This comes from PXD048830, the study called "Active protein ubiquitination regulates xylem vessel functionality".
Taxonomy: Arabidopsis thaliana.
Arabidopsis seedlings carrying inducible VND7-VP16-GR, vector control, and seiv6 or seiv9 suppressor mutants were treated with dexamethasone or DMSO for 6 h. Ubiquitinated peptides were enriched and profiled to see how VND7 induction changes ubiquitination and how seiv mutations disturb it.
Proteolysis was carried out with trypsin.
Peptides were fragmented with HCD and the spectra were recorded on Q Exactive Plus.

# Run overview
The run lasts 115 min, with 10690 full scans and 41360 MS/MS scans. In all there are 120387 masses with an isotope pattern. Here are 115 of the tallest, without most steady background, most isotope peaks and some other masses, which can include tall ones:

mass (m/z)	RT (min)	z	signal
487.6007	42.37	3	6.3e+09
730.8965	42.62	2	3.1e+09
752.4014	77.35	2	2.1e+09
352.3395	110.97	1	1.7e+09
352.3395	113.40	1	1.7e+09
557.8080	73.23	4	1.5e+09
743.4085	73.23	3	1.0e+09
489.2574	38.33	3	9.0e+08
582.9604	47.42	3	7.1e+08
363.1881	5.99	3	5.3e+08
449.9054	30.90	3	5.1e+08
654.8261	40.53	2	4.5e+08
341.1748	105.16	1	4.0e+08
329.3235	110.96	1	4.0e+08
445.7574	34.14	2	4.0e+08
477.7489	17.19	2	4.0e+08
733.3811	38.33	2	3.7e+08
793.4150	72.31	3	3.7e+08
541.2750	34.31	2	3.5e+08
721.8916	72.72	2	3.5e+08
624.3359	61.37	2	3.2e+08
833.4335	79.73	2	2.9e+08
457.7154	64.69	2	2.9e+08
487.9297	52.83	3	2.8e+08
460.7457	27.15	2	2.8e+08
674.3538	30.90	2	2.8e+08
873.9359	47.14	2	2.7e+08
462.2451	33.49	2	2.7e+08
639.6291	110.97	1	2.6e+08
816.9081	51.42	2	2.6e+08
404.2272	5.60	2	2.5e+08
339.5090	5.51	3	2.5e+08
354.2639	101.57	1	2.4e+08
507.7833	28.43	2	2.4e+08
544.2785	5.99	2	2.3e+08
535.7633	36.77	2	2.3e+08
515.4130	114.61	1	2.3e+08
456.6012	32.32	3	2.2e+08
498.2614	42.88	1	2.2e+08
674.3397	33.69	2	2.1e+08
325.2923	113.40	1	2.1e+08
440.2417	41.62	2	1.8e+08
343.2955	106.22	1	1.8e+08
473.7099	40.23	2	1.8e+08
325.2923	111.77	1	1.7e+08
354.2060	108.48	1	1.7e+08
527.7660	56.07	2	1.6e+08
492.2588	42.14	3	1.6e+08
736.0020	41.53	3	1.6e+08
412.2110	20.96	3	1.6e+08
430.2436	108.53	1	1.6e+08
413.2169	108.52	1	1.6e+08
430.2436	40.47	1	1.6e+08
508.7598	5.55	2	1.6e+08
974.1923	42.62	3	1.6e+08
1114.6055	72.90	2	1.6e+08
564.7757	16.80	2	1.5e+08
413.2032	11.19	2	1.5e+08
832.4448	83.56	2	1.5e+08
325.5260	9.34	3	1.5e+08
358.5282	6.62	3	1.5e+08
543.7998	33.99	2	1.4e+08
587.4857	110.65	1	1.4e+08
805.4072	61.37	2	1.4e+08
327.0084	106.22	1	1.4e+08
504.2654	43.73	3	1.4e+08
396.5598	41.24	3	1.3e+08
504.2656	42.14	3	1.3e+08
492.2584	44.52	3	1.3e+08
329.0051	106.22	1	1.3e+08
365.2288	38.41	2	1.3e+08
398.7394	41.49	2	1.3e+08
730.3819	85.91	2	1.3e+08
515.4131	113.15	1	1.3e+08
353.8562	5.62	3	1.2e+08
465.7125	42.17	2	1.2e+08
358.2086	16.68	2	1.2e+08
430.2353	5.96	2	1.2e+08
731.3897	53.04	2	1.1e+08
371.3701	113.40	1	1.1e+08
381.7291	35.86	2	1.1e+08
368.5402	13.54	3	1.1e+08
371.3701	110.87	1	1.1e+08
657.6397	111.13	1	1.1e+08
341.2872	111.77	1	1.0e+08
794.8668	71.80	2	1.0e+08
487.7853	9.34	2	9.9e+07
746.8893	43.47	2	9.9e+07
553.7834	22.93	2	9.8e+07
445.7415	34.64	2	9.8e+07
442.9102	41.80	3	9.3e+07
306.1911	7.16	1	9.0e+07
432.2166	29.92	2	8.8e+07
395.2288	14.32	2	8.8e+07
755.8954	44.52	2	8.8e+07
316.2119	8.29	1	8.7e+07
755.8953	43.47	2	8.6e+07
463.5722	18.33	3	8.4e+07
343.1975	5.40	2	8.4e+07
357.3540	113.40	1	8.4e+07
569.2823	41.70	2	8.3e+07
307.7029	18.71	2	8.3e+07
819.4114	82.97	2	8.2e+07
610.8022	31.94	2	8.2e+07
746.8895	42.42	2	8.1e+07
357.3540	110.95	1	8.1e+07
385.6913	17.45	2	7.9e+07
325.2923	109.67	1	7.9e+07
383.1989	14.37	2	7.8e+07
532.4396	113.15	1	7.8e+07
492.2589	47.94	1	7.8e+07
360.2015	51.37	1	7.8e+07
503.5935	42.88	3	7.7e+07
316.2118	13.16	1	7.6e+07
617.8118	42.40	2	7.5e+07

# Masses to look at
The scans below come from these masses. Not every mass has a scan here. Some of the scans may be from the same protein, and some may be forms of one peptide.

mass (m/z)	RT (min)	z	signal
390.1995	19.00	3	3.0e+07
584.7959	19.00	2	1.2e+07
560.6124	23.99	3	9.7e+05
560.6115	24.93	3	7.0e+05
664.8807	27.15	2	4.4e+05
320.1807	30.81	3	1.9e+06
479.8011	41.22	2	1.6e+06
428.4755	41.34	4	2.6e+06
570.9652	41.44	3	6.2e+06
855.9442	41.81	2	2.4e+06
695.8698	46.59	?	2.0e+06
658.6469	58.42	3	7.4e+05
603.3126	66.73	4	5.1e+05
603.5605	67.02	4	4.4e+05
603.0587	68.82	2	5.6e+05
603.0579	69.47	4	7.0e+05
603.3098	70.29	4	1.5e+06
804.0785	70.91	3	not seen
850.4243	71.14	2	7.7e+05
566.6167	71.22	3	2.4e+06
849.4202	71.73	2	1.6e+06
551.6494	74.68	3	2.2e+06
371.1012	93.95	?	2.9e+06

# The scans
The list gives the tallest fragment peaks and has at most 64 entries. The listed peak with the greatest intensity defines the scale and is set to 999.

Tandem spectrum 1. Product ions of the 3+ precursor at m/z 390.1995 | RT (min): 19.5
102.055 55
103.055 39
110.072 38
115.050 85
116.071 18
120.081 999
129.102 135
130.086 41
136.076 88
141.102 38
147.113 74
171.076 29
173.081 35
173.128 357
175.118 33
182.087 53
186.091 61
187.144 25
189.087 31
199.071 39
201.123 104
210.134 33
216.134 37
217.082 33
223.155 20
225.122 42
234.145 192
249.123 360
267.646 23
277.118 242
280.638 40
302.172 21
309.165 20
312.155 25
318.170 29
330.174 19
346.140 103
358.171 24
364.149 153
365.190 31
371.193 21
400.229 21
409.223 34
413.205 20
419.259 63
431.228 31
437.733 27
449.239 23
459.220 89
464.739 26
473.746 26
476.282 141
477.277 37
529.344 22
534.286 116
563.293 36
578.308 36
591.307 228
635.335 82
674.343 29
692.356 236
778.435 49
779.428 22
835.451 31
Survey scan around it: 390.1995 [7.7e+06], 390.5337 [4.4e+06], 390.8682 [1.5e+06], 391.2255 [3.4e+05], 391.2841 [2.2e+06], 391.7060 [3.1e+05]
Matched peaks: y1 147.11, y2 234.15, y3 476.28, y4 591.31, y5 692.36, b2 277.12, b3 364.15, y1-H2O 129.10, y1-NH3 130.09, y2-H2O 216.13, y5-H2O 674.34, y7-H2O²⁺ 437.73, b3-H2O 346.14, b4-H2O 459.22, a2 249.12, internal SL-CO 173.13, internal ES-CO 189.09, internal ES-H2O 199.07, internal SL 201.12, internal ES 217.08, internal SLT 302.17, internal K[GG]S 330.17, internal DK[GG] 358.17, immonium E 102.06, immonium F 120.08
Matches:
1) FESLTDK[GG]SK	confident, 99%
From: Heat shock protein 90-2 (HSP90-2, P55737) (or a close relative)

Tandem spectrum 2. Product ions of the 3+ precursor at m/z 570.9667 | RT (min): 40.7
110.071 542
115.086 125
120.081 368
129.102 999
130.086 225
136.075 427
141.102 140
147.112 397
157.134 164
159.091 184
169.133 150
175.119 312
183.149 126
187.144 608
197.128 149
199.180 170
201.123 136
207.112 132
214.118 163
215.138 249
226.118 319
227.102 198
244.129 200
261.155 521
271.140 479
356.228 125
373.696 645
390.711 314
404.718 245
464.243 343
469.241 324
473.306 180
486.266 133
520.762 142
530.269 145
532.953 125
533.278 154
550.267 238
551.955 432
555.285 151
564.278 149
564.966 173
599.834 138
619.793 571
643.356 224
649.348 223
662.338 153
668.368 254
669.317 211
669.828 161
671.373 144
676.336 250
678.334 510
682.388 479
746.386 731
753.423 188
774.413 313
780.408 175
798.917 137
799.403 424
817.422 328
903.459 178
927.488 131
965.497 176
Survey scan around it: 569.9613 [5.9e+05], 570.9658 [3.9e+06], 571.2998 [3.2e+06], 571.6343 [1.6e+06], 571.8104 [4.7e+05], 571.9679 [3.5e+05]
Matched peaks: y1 147.11, y2 261.16, y4 473.31, y6 774.41, y7 903.46, y8²⁺ 520.76, y9²⁺ 564.28, y11²⁺ 678.33, y12²⁺ 799.40, b2 356.23, b5 671.37, b6²⁺ 404.72, b7²⁺ 469.24, b9²⁺ 619.79, b10²⁺ 676.34, y1-H2O 129.10, y1-NH3 130.09, y2-NH3 244.13, y11-NH3²⁺ 669.83, precursor-H2O³⁺ 564.97, immonium H 110.07, immonium W 159.09
Matches:
1) IK[GG]EVSHEWDLVNK	confident, 99%
From: Heat shock protein 90-2 (HSP90-2, P55737) (or a close relative)

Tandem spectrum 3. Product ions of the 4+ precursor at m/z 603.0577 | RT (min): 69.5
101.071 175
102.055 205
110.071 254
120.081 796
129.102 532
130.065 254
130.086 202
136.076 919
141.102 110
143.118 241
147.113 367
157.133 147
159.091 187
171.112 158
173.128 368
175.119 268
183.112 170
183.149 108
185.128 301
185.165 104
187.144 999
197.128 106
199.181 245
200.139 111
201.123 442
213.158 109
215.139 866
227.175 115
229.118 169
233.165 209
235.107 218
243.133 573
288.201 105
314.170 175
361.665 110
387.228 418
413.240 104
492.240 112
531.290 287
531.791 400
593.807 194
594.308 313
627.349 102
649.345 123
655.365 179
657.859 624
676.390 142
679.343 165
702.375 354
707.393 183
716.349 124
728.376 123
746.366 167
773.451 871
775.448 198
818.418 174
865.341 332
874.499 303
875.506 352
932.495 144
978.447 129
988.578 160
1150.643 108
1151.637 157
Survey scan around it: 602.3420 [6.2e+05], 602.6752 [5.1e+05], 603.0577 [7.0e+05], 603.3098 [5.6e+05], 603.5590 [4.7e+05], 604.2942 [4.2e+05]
Matched peaks: y1 175.12, y3 492.24, y5 702.38, y9²⁺ 657.86, y10²⁺ 707.39, b2 229.12, y9-NH3²⁺ 649.35, b7-H2O 865.34, a1 102.06, a2 201.12, immonium Q 101.07, immonium H 110.07, immonium W 159.09
Matches:
1) EVSHEWDLVNKQK[GG]PIWMR	possible, 55%
2) EVSHEWDLVNK[GG]QKPIWMR	unlikely, 35%
Localization is not certain.
From: Heat shock protein 90-2 (HSP90-2, P55737) (or a close relative)

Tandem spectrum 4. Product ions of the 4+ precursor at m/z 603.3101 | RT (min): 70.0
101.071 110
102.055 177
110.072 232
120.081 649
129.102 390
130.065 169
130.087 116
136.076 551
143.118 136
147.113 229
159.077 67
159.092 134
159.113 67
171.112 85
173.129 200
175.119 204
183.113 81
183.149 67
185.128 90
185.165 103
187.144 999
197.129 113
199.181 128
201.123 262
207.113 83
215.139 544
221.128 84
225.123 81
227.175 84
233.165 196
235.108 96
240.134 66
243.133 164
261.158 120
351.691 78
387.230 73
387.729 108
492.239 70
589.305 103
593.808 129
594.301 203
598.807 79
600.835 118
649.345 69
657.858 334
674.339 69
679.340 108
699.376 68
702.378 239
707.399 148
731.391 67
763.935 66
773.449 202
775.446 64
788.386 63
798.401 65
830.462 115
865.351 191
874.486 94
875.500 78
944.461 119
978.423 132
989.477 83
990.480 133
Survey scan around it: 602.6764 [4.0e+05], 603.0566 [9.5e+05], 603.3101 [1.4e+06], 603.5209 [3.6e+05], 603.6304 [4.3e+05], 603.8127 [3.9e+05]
Matched peaks: y1 175.12, y3 492.24, y5 702.38, y5²⁺ 351.69, y6 830.46, y8²⁺ 600.84, y9²⁺ 657.86, y10²⁺ 707.40, y11²⁺ 763.94, y9-NH3²⁺ 649.35, b7-H2O 865.35, b8-H2O 978.42, a1 102.06, a2 201.12, precursor-NH3⁴⁺ 598.81, immonium Q 101.07, immonium H 110.07, immonium W 159.09
Matches:
1) EVSHEWDLVNK[GG]QKPIWMR with an M+1 precursor	likely, 80%
2) EVSHEWDLVNKQK[GG]PIWMR with an M+1 precursor	unlikely, 10%
Localization is not certain.
From: Heat shock protein 90-2 (HSP90-2, P55737) (or a close relative)

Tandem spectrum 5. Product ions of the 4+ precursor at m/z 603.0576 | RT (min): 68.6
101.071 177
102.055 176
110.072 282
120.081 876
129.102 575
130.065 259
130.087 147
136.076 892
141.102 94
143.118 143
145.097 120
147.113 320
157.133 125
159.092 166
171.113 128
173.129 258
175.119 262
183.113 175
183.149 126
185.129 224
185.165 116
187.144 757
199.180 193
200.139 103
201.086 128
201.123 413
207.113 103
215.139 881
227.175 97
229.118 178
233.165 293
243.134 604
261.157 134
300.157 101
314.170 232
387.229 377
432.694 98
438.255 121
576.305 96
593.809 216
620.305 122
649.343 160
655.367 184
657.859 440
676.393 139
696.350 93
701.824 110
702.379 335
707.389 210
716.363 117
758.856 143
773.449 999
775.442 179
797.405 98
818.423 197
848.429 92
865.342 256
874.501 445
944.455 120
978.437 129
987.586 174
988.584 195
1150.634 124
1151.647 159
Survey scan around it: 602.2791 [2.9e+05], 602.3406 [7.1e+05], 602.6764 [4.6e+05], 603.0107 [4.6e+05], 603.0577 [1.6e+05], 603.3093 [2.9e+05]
Matched peaks: y1 175.12, y5 702.38, y9²⁺ 657.86, y10²⁺ 707.39, b2 229.12, y9-NH3²⁺ 649.34, b7-H2O 865.34, b8-H2O 978.44, a1 102.06, a2 201.12, immonium Q 101.07, immonium H 110.07, immonium W 159.09
Matches:
1) EVSHEWDLVNK[GG]QKPIWMR	unlikely, 35%
2) EVSHEWDLVNKQK[GG]PIWMR	unlikely, 30%
3) anything else	unlikely, 35%
Localization is not certain.
From: Heat shock protein 90-2 (HSP90-2, P55737) (or a close relative), if the peptide is right

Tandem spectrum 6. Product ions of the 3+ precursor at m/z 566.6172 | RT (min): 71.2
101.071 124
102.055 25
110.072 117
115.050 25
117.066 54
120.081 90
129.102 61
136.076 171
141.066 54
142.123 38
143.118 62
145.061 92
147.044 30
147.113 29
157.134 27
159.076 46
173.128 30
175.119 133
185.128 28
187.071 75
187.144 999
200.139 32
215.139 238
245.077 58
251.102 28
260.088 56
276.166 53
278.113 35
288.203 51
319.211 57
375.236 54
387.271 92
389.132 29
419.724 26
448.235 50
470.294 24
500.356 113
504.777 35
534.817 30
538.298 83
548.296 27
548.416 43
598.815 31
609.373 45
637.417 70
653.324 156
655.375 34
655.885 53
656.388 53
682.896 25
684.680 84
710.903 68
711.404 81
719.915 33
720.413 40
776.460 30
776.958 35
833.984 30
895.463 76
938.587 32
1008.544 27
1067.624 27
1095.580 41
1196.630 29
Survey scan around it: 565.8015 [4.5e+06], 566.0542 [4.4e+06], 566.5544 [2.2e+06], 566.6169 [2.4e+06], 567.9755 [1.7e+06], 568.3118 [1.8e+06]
Matched peaks: y1 175.12, y2 276.17, y3 375.24, y4 538.30, y5 653.32, y6 895.46, y6²⁺ 448.24, y7 1008.54, y7²⁺ 504.78, y8 1095.58, y8²⁺ 548.30, y9 1196.63, y9²⁺ 598.82, b2 145.06, b3 260.09, b4 389.13, a2 117.07, immonium E 102.06, immonium Y 136.08
Matches:
1) SGDELTSLK[GG]DYVTR	confident, 99%
From: Heat shock protein 90-2 (HSP90-2, P55737) (or a close relative)

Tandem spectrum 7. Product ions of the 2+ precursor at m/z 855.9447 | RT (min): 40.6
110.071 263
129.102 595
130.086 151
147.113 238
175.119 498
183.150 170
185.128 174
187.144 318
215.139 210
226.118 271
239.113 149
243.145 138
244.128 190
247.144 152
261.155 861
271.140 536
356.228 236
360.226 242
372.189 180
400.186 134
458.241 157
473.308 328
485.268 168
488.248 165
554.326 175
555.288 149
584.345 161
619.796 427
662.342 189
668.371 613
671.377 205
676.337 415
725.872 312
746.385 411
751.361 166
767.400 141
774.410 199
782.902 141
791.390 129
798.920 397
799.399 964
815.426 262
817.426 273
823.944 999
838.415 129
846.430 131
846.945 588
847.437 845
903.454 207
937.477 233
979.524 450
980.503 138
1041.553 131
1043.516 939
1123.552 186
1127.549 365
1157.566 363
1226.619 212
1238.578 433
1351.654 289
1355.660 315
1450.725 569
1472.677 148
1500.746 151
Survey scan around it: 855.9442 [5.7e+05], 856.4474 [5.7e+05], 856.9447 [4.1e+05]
The same neutral mass as scan 2, at another charge and at about the same time. Shared peaks include that scan's b9²⁺, b10²⁺, y1, y2, y4, y6, y7 and y12²⁺.
Matched peaks: y1 147.11, y2 261.16, y3 360.23, y4 473.31, y6 774.41, y7 903.45, y9 1127.55, y10 1226.62, y11 1355.66, y12²⁺ 799.40, b2 356.23, b3 485.27, b4 584.35, b5 671.38, b7 937.48, b8 1123.55, b9 1238.58, b9²⁺ 619.80, b10 1351.65, b10²⁺ 676.34, b11 1450.73, b11²⁺ 725.87, b12²⁺ 782.90, y1-H2O 129.10, y1-NH3 130.09, y2-H2O 243.15, y2-NH3 244.13, b6-NH3 791.39, precursor-H2O²⁺ 846.95, precursor-NH3²⁺ 847.44, internal K[GG]E 372.19, immonium H 110.07
Matches:
1) IK[GG]EVSHEWDLVNK	confident, 99%
From: Heat shock protein 90-2 (HSP90-2, P55737) (or a close relative)

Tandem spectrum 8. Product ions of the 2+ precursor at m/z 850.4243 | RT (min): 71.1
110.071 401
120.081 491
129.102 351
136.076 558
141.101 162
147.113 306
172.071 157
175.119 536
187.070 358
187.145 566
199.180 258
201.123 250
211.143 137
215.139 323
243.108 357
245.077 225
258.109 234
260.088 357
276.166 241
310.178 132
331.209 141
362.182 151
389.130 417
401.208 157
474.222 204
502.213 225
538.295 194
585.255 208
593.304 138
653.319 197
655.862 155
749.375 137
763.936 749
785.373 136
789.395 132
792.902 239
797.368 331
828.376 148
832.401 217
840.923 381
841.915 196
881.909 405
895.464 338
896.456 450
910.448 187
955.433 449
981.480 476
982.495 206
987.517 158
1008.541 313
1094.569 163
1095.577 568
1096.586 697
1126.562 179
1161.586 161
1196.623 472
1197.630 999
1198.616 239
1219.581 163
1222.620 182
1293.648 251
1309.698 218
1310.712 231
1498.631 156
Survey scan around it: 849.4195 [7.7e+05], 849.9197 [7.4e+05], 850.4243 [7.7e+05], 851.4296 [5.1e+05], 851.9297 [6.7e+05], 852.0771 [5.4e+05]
Matched peaks: y1 175.12, y2 276.17, y4 538.30, y5 653.32, y6 895.46, y7 1008.54, y8 1095.58, y9 1196.62, y10 1309.70, b3 260.09, b4 389.13, b5 502.21, b6-H2O 585.26, b8-H2O 785.37, immonium Y 136.08, y8 isotope 1096.59, y9 isotope 1197.63, y10 isotope 1310.71
Matches:
1) SGDELTSLK[GG]DYVTR with an M+2 precursor	confident, 99%
From: Heat shock protein 90-2 (HSP90-2, P55737) (or a close relative)

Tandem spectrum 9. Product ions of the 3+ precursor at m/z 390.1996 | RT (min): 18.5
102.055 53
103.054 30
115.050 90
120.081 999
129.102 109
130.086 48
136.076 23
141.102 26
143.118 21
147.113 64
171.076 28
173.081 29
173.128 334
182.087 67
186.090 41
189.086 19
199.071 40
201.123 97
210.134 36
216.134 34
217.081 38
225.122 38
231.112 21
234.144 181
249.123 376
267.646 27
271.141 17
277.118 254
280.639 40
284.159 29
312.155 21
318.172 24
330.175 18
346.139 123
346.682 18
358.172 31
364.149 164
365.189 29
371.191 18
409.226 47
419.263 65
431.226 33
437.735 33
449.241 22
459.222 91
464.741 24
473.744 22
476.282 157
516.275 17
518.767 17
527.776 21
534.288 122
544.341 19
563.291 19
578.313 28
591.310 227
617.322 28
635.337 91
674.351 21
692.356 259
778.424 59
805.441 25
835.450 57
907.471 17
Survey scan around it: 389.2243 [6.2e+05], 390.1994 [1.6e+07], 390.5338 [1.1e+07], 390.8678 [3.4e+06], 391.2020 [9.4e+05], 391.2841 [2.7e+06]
The same precursor as scan 1. The peaks in common include scan 1's b2, b3, y1, y2, y3, y4 and y5.
Matched peaks: y1 147.11, y2 234.14, y3 476.28, y4 591.31, y5 692.36, y5²⁺ 346.68, y6 805.44, b2 277.12, b3 364.15, y1-H2O 129.10, y1-NH3 130.09, y2-H2O 216.13, y5-H2O 674.35, y7-H2O²⁺ 437.74, b3-H2O 346.14, b4-H2O 459.22, a2 249.12, internal SL-CO 173.13, internal ES-CO 189.09, internal ES-H2O 199.07, internal SL 201.12, internal ES 217.08, internal K[GG]S 330.18, internal DK[GG] 358.17, immonium E 102.06, immonium F 120.08
Matches:
1) FESLTDK[GG]SK	confident, 99%
From: Heat shock protein 90-2 (HSP90-2, P55737) (or a close relative)

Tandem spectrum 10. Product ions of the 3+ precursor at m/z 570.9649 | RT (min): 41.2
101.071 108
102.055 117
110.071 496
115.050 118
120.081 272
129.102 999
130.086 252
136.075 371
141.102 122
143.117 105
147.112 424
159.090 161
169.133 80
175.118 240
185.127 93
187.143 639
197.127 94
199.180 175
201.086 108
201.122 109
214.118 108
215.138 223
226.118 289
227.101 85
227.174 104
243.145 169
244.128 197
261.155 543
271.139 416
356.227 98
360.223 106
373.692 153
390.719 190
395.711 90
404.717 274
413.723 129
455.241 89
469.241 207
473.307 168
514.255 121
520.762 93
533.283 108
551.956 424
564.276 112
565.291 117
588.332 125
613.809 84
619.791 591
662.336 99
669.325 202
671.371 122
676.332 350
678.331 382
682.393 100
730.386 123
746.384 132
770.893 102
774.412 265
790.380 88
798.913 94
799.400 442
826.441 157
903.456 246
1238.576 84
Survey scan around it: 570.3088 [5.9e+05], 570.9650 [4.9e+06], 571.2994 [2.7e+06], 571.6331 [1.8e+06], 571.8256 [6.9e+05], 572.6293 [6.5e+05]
The same neutral mass as scan 7, at another charge. Shared peaks include that scan's b10²⁺, y1, y2, y3, y4, y6, y7 and y12²⁺.
Matched peaks: y1 147.11, y2 261.16, y3 360.22, y4 473.31, y5 588.33, y6 774.41, y7 903.46, y8²⁺ 520.76, y9²⁺ 564.28, y10²⁺ 613.81, y11²⁺ 678.33, y12²⁺ 799.40, b2 356.23, b5 671.37, b6²⁺ 404.72, b7²⁺ 469.24, b9 1238.58, b9²⁺ 619.79, b10²⁺ 676.33, y1-H2O 129.10, y1-NH3 130.09, y2-H2O 243.15, y2-NH3 244.13, y11-H2O²⁺ 669.33, b6-H2O²⁺ 395.71, precursor-NH3³⁺ 565.29, internal VN 214.12, immonium E 102.06, immonium H 110.07, immonium W 159.09
Matches:
1) IK[GG]EVSHEWDLVNK	confident, 99%
From: Heat shock protein 90-2 (HSP90-2, P55737) (or a close relative)

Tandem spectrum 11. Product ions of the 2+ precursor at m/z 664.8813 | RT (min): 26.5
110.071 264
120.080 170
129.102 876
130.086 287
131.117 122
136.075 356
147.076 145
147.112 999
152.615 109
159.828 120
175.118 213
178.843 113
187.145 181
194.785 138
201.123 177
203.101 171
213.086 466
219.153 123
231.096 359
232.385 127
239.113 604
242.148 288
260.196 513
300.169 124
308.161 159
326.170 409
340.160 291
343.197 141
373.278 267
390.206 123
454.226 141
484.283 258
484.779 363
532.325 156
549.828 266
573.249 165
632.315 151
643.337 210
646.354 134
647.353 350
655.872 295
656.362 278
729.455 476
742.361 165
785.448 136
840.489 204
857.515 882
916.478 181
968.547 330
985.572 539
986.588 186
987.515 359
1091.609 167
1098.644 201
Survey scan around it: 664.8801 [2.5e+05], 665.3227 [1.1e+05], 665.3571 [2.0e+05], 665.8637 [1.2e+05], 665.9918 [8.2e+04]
Matched peaks: y1 147.11, y2 260.20, y3 373.28, y5 729.46, y6 857.52, y7 985.57, y8 1098.64, y8²⁺ 549.83, b2 231.10, y1-H2O 129.10, y1-NH3 130.09, y6-NH3 840.49, y7-NH3 968.55, y7-NH3²⁺ 484.78, b2-H2O 213.09, b3-H2O 326.17, b4-H2O 454.23, a2 203.10, precursor-H2O²⁺ 655.87, precursor-NH3²⁺ 656.36, internal LQ 242.15, internal TLQ 343.20
Matches:
1) ETLQQNK[GG]ILK	confident, 99%
From: Heat shock protein 90-2 (HSP90-2, P55737) (or a close relative)

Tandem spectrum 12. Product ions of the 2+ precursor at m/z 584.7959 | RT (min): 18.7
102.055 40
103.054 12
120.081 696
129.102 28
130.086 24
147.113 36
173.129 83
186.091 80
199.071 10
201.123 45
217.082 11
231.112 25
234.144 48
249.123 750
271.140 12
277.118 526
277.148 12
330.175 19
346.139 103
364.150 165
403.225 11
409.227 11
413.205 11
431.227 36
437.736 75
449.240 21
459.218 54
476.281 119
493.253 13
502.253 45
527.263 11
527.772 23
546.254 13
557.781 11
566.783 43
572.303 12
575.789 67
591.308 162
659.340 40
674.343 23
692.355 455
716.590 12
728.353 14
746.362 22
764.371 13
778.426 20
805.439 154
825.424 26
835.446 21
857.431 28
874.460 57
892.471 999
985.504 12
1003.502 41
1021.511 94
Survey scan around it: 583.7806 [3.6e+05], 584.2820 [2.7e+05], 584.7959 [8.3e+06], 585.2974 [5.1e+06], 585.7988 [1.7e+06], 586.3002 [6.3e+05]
Same neutral mass as scan 9, at another charge and at about the same time. Shared peaks include that scan's b2, b3, y1, y2, y3, y4, y5 and y6.
Matched peaks: y1 147.11, y2 234.14, y3 476.28, y4 591.31, y5 692.36, y6 805.44, y6²⁺ 403.23, y7 892.47, y8 1021.51, b2 277.12, b3 364.15, y1-H2O 129.10, y1-NH3 130.09, y5-H2O 674.34, y7-H2O 874.46, y7-H2O²⁺ 437.74, y8-H2O 1003.50, y8-H2O²⁺ 502.25, b3-H2O 346.14, b4-H2O 459.22, a2 249.12, precursor-H2O²⁺ 575.79, internal SL-CO 173.13, internal ES-H2O 199.07, internal SL 201.12, internal ES 217.08, internal K[GG]S 330.18, internal TDK[GG]S 546.25, internal LTDK[GG] 572.30, immonium E 102.06, immonium F 120.08
Matches:
1) FESLTDK[GG]SK	confident, 99%
From: Heat shock protein 90-2 (HSP90-2, P55737) (or a close relative)

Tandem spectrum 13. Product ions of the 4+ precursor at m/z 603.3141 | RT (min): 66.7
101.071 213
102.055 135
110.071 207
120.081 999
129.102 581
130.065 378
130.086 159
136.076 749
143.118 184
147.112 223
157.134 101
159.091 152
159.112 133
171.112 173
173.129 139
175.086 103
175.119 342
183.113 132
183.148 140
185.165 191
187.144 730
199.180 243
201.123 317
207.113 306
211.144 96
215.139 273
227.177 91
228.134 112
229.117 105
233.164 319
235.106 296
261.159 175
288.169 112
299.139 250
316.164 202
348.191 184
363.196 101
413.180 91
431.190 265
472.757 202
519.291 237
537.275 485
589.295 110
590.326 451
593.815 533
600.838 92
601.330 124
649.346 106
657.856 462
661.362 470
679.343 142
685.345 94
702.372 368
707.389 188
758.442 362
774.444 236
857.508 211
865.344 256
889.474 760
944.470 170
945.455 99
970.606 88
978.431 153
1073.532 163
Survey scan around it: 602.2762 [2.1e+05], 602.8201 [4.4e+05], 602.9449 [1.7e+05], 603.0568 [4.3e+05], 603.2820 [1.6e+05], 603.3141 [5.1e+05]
Matched peaks: y1 175.12, y5 702.37, y6²⁺ 472.76, y8²⁺ 600.84, y9²⁺ 657.86, y10²⁺ 707.39, b2 229.12, y5-NH3 685.35, y9-NH3²⁺ 649.35, b7-H2O 865.34, b8-H2O 978.43, a1 102.06, a2 201.12, immonium Q 101.07, immonium H 110.07, immonium W 159.09
Matches:
1) EVSHEWDLVNKQK[GG]PIWMR with an M+1 precursor	likely, 70%
2) EVSHEWDLVNK[GG]QKPIWMR with an M+1 precursor	unlikely, 15%
Localization is not certain.
From: Heat shock protein 90-2 (HSP90-2, P55737) (or a close relative)

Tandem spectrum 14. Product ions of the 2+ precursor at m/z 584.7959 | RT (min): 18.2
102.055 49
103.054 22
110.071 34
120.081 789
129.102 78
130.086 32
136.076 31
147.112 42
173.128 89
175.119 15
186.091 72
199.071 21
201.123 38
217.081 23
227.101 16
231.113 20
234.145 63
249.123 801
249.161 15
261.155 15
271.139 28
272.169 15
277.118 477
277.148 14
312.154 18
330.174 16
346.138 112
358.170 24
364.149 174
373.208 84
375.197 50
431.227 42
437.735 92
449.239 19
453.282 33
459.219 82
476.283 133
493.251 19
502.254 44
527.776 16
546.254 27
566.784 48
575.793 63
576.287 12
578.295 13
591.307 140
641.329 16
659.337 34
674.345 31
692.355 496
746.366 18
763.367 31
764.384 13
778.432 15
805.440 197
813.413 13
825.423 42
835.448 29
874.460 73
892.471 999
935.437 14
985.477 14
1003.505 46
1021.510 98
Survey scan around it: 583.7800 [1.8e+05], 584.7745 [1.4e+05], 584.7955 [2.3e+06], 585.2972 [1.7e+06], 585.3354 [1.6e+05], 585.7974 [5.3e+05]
Same precursor as scan 12. The peaks in common include that scan's y1, y2, y3, y4, y5, y6, y7 and y8.
Matched peaks: y1 147.11, y2 234.15, y3 476.28, y4 591.31, y5 692.36, y6 805.44, y7 892.47, y8 1021.51, b2 277.12, b3 364.15, b7 935.44, y1-H2O 129.10, y1-NH3 130.09, y5-H2O 674.35, y7-H2O 874.46, y7-H2O²⁺ 437.74, y8-H2O 1003.51, y8-H2O²⁺ 502.25, b3-H2O 346.14, b4-H2O 459.22, a2 249.12, precursor-H2O²⁺ 575.79, precursor-NH3²⁺ 576.29, internal SL-CO 173.13, internal ES-H2O 199.07, internal SL 201.12, internal ES 217.08, internal K[GG]S 330.17, internal DK[GG] 358.17, internal TDK[GG]S 546.25, immonium E 102.06, immonium F 120.08
Matches:
1) FESLTDK[GG]SK	confident, 99%
From: Heat shock protein 90-2 (HSP90-2, P55737) (or a close relative)

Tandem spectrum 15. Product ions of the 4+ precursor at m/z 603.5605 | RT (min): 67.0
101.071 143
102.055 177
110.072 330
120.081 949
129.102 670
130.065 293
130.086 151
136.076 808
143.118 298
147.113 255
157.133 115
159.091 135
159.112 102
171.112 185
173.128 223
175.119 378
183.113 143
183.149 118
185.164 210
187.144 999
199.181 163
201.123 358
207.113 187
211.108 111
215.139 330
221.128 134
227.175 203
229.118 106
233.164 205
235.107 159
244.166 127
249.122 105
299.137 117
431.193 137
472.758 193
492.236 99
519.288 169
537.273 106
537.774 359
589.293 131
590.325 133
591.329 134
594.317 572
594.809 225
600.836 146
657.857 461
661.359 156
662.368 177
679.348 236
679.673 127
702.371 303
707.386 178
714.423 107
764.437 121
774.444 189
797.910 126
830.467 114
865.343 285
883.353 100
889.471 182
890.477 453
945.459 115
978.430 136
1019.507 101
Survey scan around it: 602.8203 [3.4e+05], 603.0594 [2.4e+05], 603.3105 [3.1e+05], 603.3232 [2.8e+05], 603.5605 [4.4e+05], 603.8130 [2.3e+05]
Matched peaks: y1 175.12, y3 492.24, y5 702.37, y6 830.47, y8²⁺ 600.84, y9²⁺ 657.86, y10²⁺ 707.39, b2 229.12, b7 883.35, b2-H2O 211.11, b7-H2O 865.34, b8-H2O 978.43, a1 102.06, a2 201.12, immonium Q 101.07, immonium H 110.07, immonium W 159.09
Matches:
1) EVSHEWDLVNK[GG]QKPIWMR with an M+2 precursor	probable, 90%
2) EVSHEWDLVNKQK[GG]PIWMR with an M+2 precursor	unlikely, 10%
Localization is not certain.
From: Heat shock protein 90-2 (HSP90-2, P55737) (or a close relative)

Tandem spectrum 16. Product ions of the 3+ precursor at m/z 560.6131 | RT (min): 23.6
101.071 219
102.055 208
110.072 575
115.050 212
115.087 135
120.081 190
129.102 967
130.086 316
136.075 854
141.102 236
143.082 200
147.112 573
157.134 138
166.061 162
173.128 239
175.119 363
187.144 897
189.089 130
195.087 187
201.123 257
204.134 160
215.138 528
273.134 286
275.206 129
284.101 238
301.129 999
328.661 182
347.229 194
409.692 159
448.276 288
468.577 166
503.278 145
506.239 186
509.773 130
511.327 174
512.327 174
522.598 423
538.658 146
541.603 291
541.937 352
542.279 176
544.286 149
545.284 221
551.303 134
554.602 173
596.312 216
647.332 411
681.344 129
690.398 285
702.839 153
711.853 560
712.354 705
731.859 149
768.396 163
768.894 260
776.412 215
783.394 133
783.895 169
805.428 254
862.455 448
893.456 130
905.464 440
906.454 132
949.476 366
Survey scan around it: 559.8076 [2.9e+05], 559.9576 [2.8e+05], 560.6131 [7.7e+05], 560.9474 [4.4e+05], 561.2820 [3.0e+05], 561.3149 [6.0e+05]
Matched peaks: y1 147.11, y3 347.23, y4 448.28, y6 690.40, y7 805.43, y8 862.46, y9 949.48, y10²⁺ 596.31, b2 301.13, b6²⁺ 409.69, y1-H2O 129.10, y1-NH3 130.09, y12-H2O²⁺ 681.34, a2 273.13, precursor-H2O³⁺ 554.60, immonium E 102.06, immonium H 110.07, immonium Y 136.08
Matches:
1) YHSTK[GG]SGDELTSLK	confident, 99%
From: Heat shock protein 90-2 (HSP90-2, P55737) (or a close relative)

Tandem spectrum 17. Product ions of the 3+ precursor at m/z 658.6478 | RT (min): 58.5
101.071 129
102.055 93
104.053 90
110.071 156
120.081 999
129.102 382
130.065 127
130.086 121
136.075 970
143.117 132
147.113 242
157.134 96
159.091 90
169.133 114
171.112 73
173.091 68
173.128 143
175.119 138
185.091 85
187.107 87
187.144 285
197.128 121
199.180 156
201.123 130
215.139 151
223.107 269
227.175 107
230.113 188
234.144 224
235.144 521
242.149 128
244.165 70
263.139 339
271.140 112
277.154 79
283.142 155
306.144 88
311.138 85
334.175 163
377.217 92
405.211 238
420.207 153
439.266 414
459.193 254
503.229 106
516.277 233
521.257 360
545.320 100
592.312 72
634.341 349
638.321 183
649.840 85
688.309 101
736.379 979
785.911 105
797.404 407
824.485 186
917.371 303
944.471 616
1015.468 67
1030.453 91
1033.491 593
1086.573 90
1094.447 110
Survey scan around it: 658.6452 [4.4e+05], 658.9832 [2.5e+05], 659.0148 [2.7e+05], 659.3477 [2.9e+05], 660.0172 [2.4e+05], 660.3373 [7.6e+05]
Matched peaks: y1 147.11, y2 234.14, y4 420.21, y5 521.26, y6 634.34, y7 797.40, y8 944.47, b3 503.23, b5 688.31, b7 917.37, b7²⁺ 459.19, b8 1030.45, y1-H2O 129.10, y1-NH3 130.09, y3-H2O²⁺ 173.09, immonium Q 101.07, immonium E 102.06, immonium M 104.05, immonium F 120.08, immonium Y 136.08
Matches:
1) MK[GG]EGQNDIFYITGESK	confident, 99%
From: Heat shock protein 90-2 (HSP90-2, P55737) (or a close relative)

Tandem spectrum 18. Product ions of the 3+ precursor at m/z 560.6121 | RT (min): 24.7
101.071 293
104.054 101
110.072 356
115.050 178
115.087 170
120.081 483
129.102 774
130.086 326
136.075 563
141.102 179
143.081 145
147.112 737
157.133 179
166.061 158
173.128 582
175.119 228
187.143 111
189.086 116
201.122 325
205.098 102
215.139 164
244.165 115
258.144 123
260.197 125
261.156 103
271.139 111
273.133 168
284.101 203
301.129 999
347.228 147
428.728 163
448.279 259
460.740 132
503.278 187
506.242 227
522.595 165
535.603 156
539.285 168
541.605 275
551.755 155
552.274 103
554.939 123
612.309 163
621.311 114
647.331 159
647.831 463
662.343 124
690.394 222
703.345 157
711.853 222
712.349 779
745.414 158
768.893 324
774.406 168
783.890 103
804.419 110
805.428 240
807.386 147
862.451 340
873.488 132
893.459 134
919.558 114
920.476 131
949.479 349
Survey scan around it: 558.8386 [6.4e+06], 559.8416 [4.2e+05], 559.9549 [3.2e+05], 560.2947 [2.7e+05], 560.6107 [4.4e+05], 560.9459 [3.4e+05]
The same precursor as scan 16. Shared peaks include scan 16's b2, y1, y3, y4, y6, y7, y8 and y9.
Matched peaks: y1 147.11, y2 260.20, y3 347.23, y4 448.28, y6 690.39, y7 805.43, y8 862.45, y9 949.48, b2 301.13, y1-H2O 129.10, y1-NH3 130.09, a2 273.13, precursor-NH3³⁺ 554.94, immonium H 110.07, immonium Y 136.08
Matches:
1) YHSTK[GG]SGDELTSLK	confident, 99%
From: Heat shock protein 90-2 (HSP90-2, P55737) (or a close relative)

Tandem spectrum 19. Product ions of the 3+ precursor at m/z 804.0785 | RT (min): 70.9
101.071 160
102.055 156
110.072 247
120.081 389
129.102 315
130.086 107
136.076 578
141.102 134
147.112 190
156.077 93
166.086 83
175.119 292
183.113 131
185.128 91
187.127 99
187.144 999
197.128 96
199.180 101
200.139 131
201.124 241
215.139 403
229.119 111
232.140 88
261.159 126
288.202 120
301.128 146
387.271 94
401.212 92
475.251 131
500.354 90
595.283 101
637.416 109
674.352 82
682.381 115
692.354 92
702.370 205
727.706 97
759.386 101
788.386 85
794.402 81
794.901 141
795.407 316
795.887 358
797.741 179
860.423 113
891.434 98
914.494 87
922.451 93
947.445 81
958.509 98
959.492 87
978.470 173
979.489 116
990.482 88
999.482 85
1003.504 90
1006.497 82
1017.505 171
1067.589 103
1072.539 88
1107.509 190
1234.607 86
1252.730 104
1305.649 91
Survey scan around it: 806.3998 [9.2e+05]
Matched peaks: y1 175.12, y5 702.37, y13²⁺ 914.49, y16³⁺ 727.71, b2 229.12, b15²⁺ 959.49, a1 102.06, a2 201.12, precursor-H2O³⁺ 797.74, immonium Q 101.07, immonium H 110.07
Matches:
1) EVSHEWDLVNK[GG]QKPIWMR with an M+1 precursor	unlikely, 15%
2) EVSHEWDLVNKQK[GG]PIWMR with an M+1 precursor	unlikely, 10%
3) anything else	likely, 75%
Localization is not certain.
From: Heat shock protein 90-2 (HSP90-2, P55737) (or a close relative), if the peptide is right

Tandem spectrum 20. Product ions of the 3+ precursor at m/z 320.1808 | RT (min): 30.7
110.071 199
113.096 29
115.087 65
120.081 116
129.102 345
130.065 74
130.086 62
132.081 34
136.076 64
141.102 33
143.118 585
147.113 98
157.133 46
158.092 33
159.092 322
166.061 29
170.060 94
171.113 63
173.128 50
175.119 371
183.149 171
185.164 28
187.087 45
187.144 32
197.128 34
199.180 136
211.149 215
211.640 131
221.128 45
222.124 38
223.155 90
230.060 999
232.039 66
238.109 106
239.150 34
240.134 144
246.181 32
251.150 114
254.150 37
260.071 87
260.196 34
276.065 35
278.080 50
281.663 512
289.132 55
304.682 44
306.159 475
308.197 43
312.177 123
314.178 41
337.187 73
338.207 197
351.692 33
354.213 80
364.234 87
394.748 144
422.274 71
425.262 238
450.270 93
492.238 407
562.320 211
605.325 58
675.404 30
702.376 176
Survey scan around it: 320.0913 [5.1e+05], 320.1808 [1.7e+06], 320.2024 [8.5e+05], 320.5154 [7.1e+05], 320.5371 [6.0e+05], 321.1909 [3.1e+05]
Matched peaks: y1 175.12, y2 306.16, y3 492.24, y4 605.33, y5 702.38, y5²⁺ 351.69, b3 354.21, y1-NH3 158.09, y2-NH3 289.13, y3-NH3²⁺ 238.11, b2-H2O 239.15, b2-NH3 240.13, b2-H2O²⁺ 120.08, b3-NH3 337.19, b4-NH3 450.27, precursor-H2O³⁺ 314.18, immonium W 159.09
Matches:
1) QKPIWMR	confident, 99%
From: Heat shock protein 90-2 (HSP90-2, P55737) (or a close relative)

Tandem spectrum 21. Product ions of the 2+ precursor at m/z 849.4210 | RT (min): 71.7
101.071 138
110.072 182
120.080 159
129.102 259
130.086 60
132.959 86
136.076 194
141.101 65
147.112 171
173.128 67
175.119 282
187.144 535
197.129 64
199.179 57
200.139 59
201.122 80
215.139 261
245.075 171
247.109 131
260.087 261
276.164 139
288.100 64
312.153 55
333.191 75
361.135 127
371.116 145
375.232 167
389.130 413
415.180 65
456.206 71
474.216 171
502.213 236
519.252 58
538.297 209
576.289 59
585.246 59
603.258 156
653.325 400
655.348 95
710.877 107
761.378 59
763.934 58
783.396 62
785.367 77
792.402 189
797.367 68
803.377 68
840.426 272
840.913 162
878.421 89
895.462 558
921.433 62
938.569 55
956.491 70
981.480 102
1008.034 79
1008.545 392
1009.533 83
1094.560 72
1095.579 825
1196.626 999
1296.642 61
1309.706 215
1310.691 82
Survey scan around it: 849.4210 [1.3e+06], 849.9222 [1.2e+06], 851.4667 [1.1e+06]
The same neutral mass as scan 6, in a different charge state and at about the same time. The peaks in common include scan 6's y2, y3, y4, y5, y6, y7, y8 and y9.
Matched peaks: y1 175.12, y2 276.16, y3 375.23, y4 538.30, y5 653.33, y6 895.46, y7 1008.55, y8 1095.58, y9 1196.63, y10 1309.71, b3 260.09, b4 389.13, b5 502.21, b6 603.26, b8 803.38, y11-H2O²⁺ 710.88, b4-H2O 371.12, b6-H2O 585.25, b8-H2O 785.37, a4 361.14, a5 474.22, precursor-NH3²⁺ 840.91, internal SL-CO 173.13, internal LT-CO 187.14, internal LT-H2O 197.13, internal SL 201.12, internal LT 215.14, internal DE 245.08, internal GDEL 415.18, immonium Y 136.08
Matches:
1) SGDELTSLK[GG]DYVTR	confident, 99%
From: Heat shock protein 90-2 (HSP90-2, P55737) (or a close relative)

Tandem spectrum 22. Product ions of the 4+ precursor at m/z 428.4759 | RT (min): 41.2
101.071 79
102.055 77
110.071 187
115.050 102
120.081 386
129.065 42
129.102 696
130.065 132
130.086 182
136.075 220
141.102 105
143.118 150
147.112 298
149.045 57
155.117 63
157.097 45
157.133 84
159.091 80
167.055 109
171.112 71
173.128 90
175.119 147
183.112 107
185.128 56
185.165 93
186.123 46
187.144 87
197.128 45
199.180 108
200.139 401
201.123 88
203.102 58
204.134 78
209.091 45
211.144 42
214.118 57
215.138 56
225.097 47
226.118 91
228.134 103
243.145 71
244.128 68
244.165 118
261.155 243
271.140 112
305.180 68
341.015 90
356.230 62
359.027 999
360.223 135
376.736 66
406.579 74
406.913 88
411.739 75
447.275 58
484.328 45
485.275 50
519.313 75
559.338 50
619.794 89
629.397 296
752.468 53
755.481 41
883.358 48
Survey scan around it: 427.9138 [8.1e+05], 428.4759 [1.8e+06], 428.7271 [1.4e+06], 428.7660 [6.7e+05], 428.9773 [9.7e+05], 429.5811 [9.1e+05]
Same neutral mass as scan 7, in a different charge state. Recurring here: scan 7's b2, b3, b9²⁺, y1, y2 and y3.
Matched peaks: y1 147.11, y2 261.16, y3 360.22, b2 356.23, b3 485.28, b9²⁺ 619.79, y1-H2O 129.10, y1-NH3 130.09, y2-H2O 243.15, y2-NH3 244.13, immonium E 102.06, immonium H 110.07, immonium W 159.09
Matches:
1) IK[GG]EVSHEWDLVNK	confident, 99%
From: Heat shock protein 90-2 (HSP90-2, P55737) (or a close relative)

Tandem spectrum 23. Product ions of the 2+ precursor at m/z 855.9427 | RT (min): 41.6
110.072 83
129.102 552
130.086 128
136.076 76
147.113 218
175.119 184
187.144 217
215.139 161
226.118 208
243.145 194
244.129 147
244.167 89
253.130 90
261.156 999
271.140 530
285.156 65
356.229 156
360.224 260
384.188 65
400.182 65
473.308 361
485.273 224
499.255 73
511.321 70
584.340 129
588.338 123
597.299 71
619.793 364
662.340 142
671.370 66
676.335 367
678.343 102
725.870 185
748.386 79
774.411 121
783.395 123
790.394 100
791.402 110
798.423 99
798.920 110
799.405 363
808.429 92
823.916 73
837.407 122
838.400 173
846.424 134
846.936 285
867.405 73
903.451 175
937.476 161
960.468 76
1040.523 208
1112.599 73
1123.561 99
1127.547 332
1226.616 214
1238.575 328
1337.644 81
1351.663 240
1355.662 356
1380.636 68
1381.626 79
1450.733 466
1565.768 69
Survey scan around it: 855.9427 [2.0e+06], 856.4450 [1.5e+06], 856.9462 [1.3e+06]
Same neutral mass as scan 10, in a different charge state and at about the same time. The peaks in common include scan 10's y1, y2, y3, y4, y5, y6, y7 and y12²⁺.
Matched peaks: y1 147.11, y2 261.16, y3 360.22, y4 473.31, y5 588.34, y6 774.41, y7 903.45, y8 1040.52, y9 1127.55, y10 1226.62, y11 1355.66, y12²⁺ 799.41, b2 356.23, b3 485.27, b4 584.34, b5 671.37, b6 808.43, b7 937.48, b8 1123.56, b9 1238.58, b9²⁺ 619.79, b10 1351.66, b10²⁺ 676.34, b11 1450.73, b11²⁺ 725.87, y1-H2O 129.10, y1-NH3 130.09, y2-H2O 243.15, y2-NH3 244.13, y11-H2O 1337.64, y12-H2O²⁺ 790.39, b6-NH3 791.40, precursor-H2O²⁺ 846.94, immonium H 110.07
Matches:
1) IK[GG]EVSHEWDLVNK	confident, 99%
From: Heat shock protein 90-2 (HSP90-2, P55737) (or a close relative)

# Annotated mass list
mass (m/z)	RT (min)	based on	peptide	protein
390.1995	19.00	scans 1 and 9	FESLTDK[GG]SK	HSP90-2 (or a close relative)
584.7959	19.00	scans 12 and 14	FESLTDK[GG]SK	HSP90-2 (or a close relative)
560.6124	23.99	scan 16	YHSTK[GG]SGDELTSLK	HSP90-2 (or a close relative)
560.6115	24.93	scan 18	YHSTK[GG]SGDELTSLK	HSP90-2 (or a close relative)
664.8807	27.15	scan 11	ETLQQNK[GG]ILK	HSP90-2 (or a close relative)
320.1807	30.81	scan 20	QKPIWMR	HSP90-2 (or a close relative)
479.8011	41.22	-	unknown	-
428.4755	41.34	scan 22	IK[GG]EVSHEWDLVNK	HSP90-2 (or a close relative)
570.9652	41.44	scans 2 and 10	IK[GG]EVSHEWDLVNK	HSP90-2 (or a close relative)
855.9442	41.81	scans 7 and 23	IK[GG]EVSHEWDLVNK	HSP90-2 (or a close relative)
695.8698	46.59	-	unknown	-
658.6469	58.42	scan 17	MK[GG]EGQNDIFYITGESK	HSP90-2 (or a close relative)
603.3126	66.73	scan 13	EVSHEWDLVNKQK[GG]PIWMR with an M+1 precursor (site uncertain)	HSP90-2 (or a close relative)
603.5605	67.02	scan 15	EVSHEWDLVNK[GG]QKPIWMR with an M+2 precursor (site uncertain)	HSP90-2 (or a close relative)
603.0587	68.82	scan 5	EVSHEWDLVNK[GG]QKPIWMR (only a guess)	HSP90-2 (or a close relative), if the peptide is right
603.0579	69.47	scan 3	EVSHEWDLVNKQK[GG]PIWMR (site uncertain)	HSP90-2 (or a close relative)
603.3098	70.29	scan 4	EVSHEWDLVNK[GG]QKPIWMR with an M+1 precursor (site uncertain)	HSP90-2 (or a close relative)
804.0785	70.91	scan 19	EVSHEWDLVNK[GG]QKPIWMR with an M+1 precursor (only a guess)	HSP90-2 (or a close relative), if the peptide is right
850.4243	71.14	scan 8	SGDELTSLK[GG]DYVTR with an M+2 precursor	HSP90-2 (or a close relative)
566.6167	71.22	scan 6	SGDELTSLK[GG]DYVTR	HSP90-2 (or a close relative)
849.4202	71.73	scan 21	SGDELTSLK[GG]DYVTR	HSP90-2 (or a close relative)
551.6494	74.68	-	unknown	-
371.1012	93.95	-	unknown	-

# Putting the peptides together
- Scans 1, 2, 3, 4, 6, 7, 8, 9, 10, 11, 12, 13, 14, 15, 16, 17, 18, 20, 21, 22 and 23: 8 peptides of Heat shock protein 90-2 (HSP90-2, P55737). These scans cover residues 48-56, 251-270, 372-381 and 436-470 of its 699 residues. Each could also come from a close relative. Scans 5 and 19 may belong here too.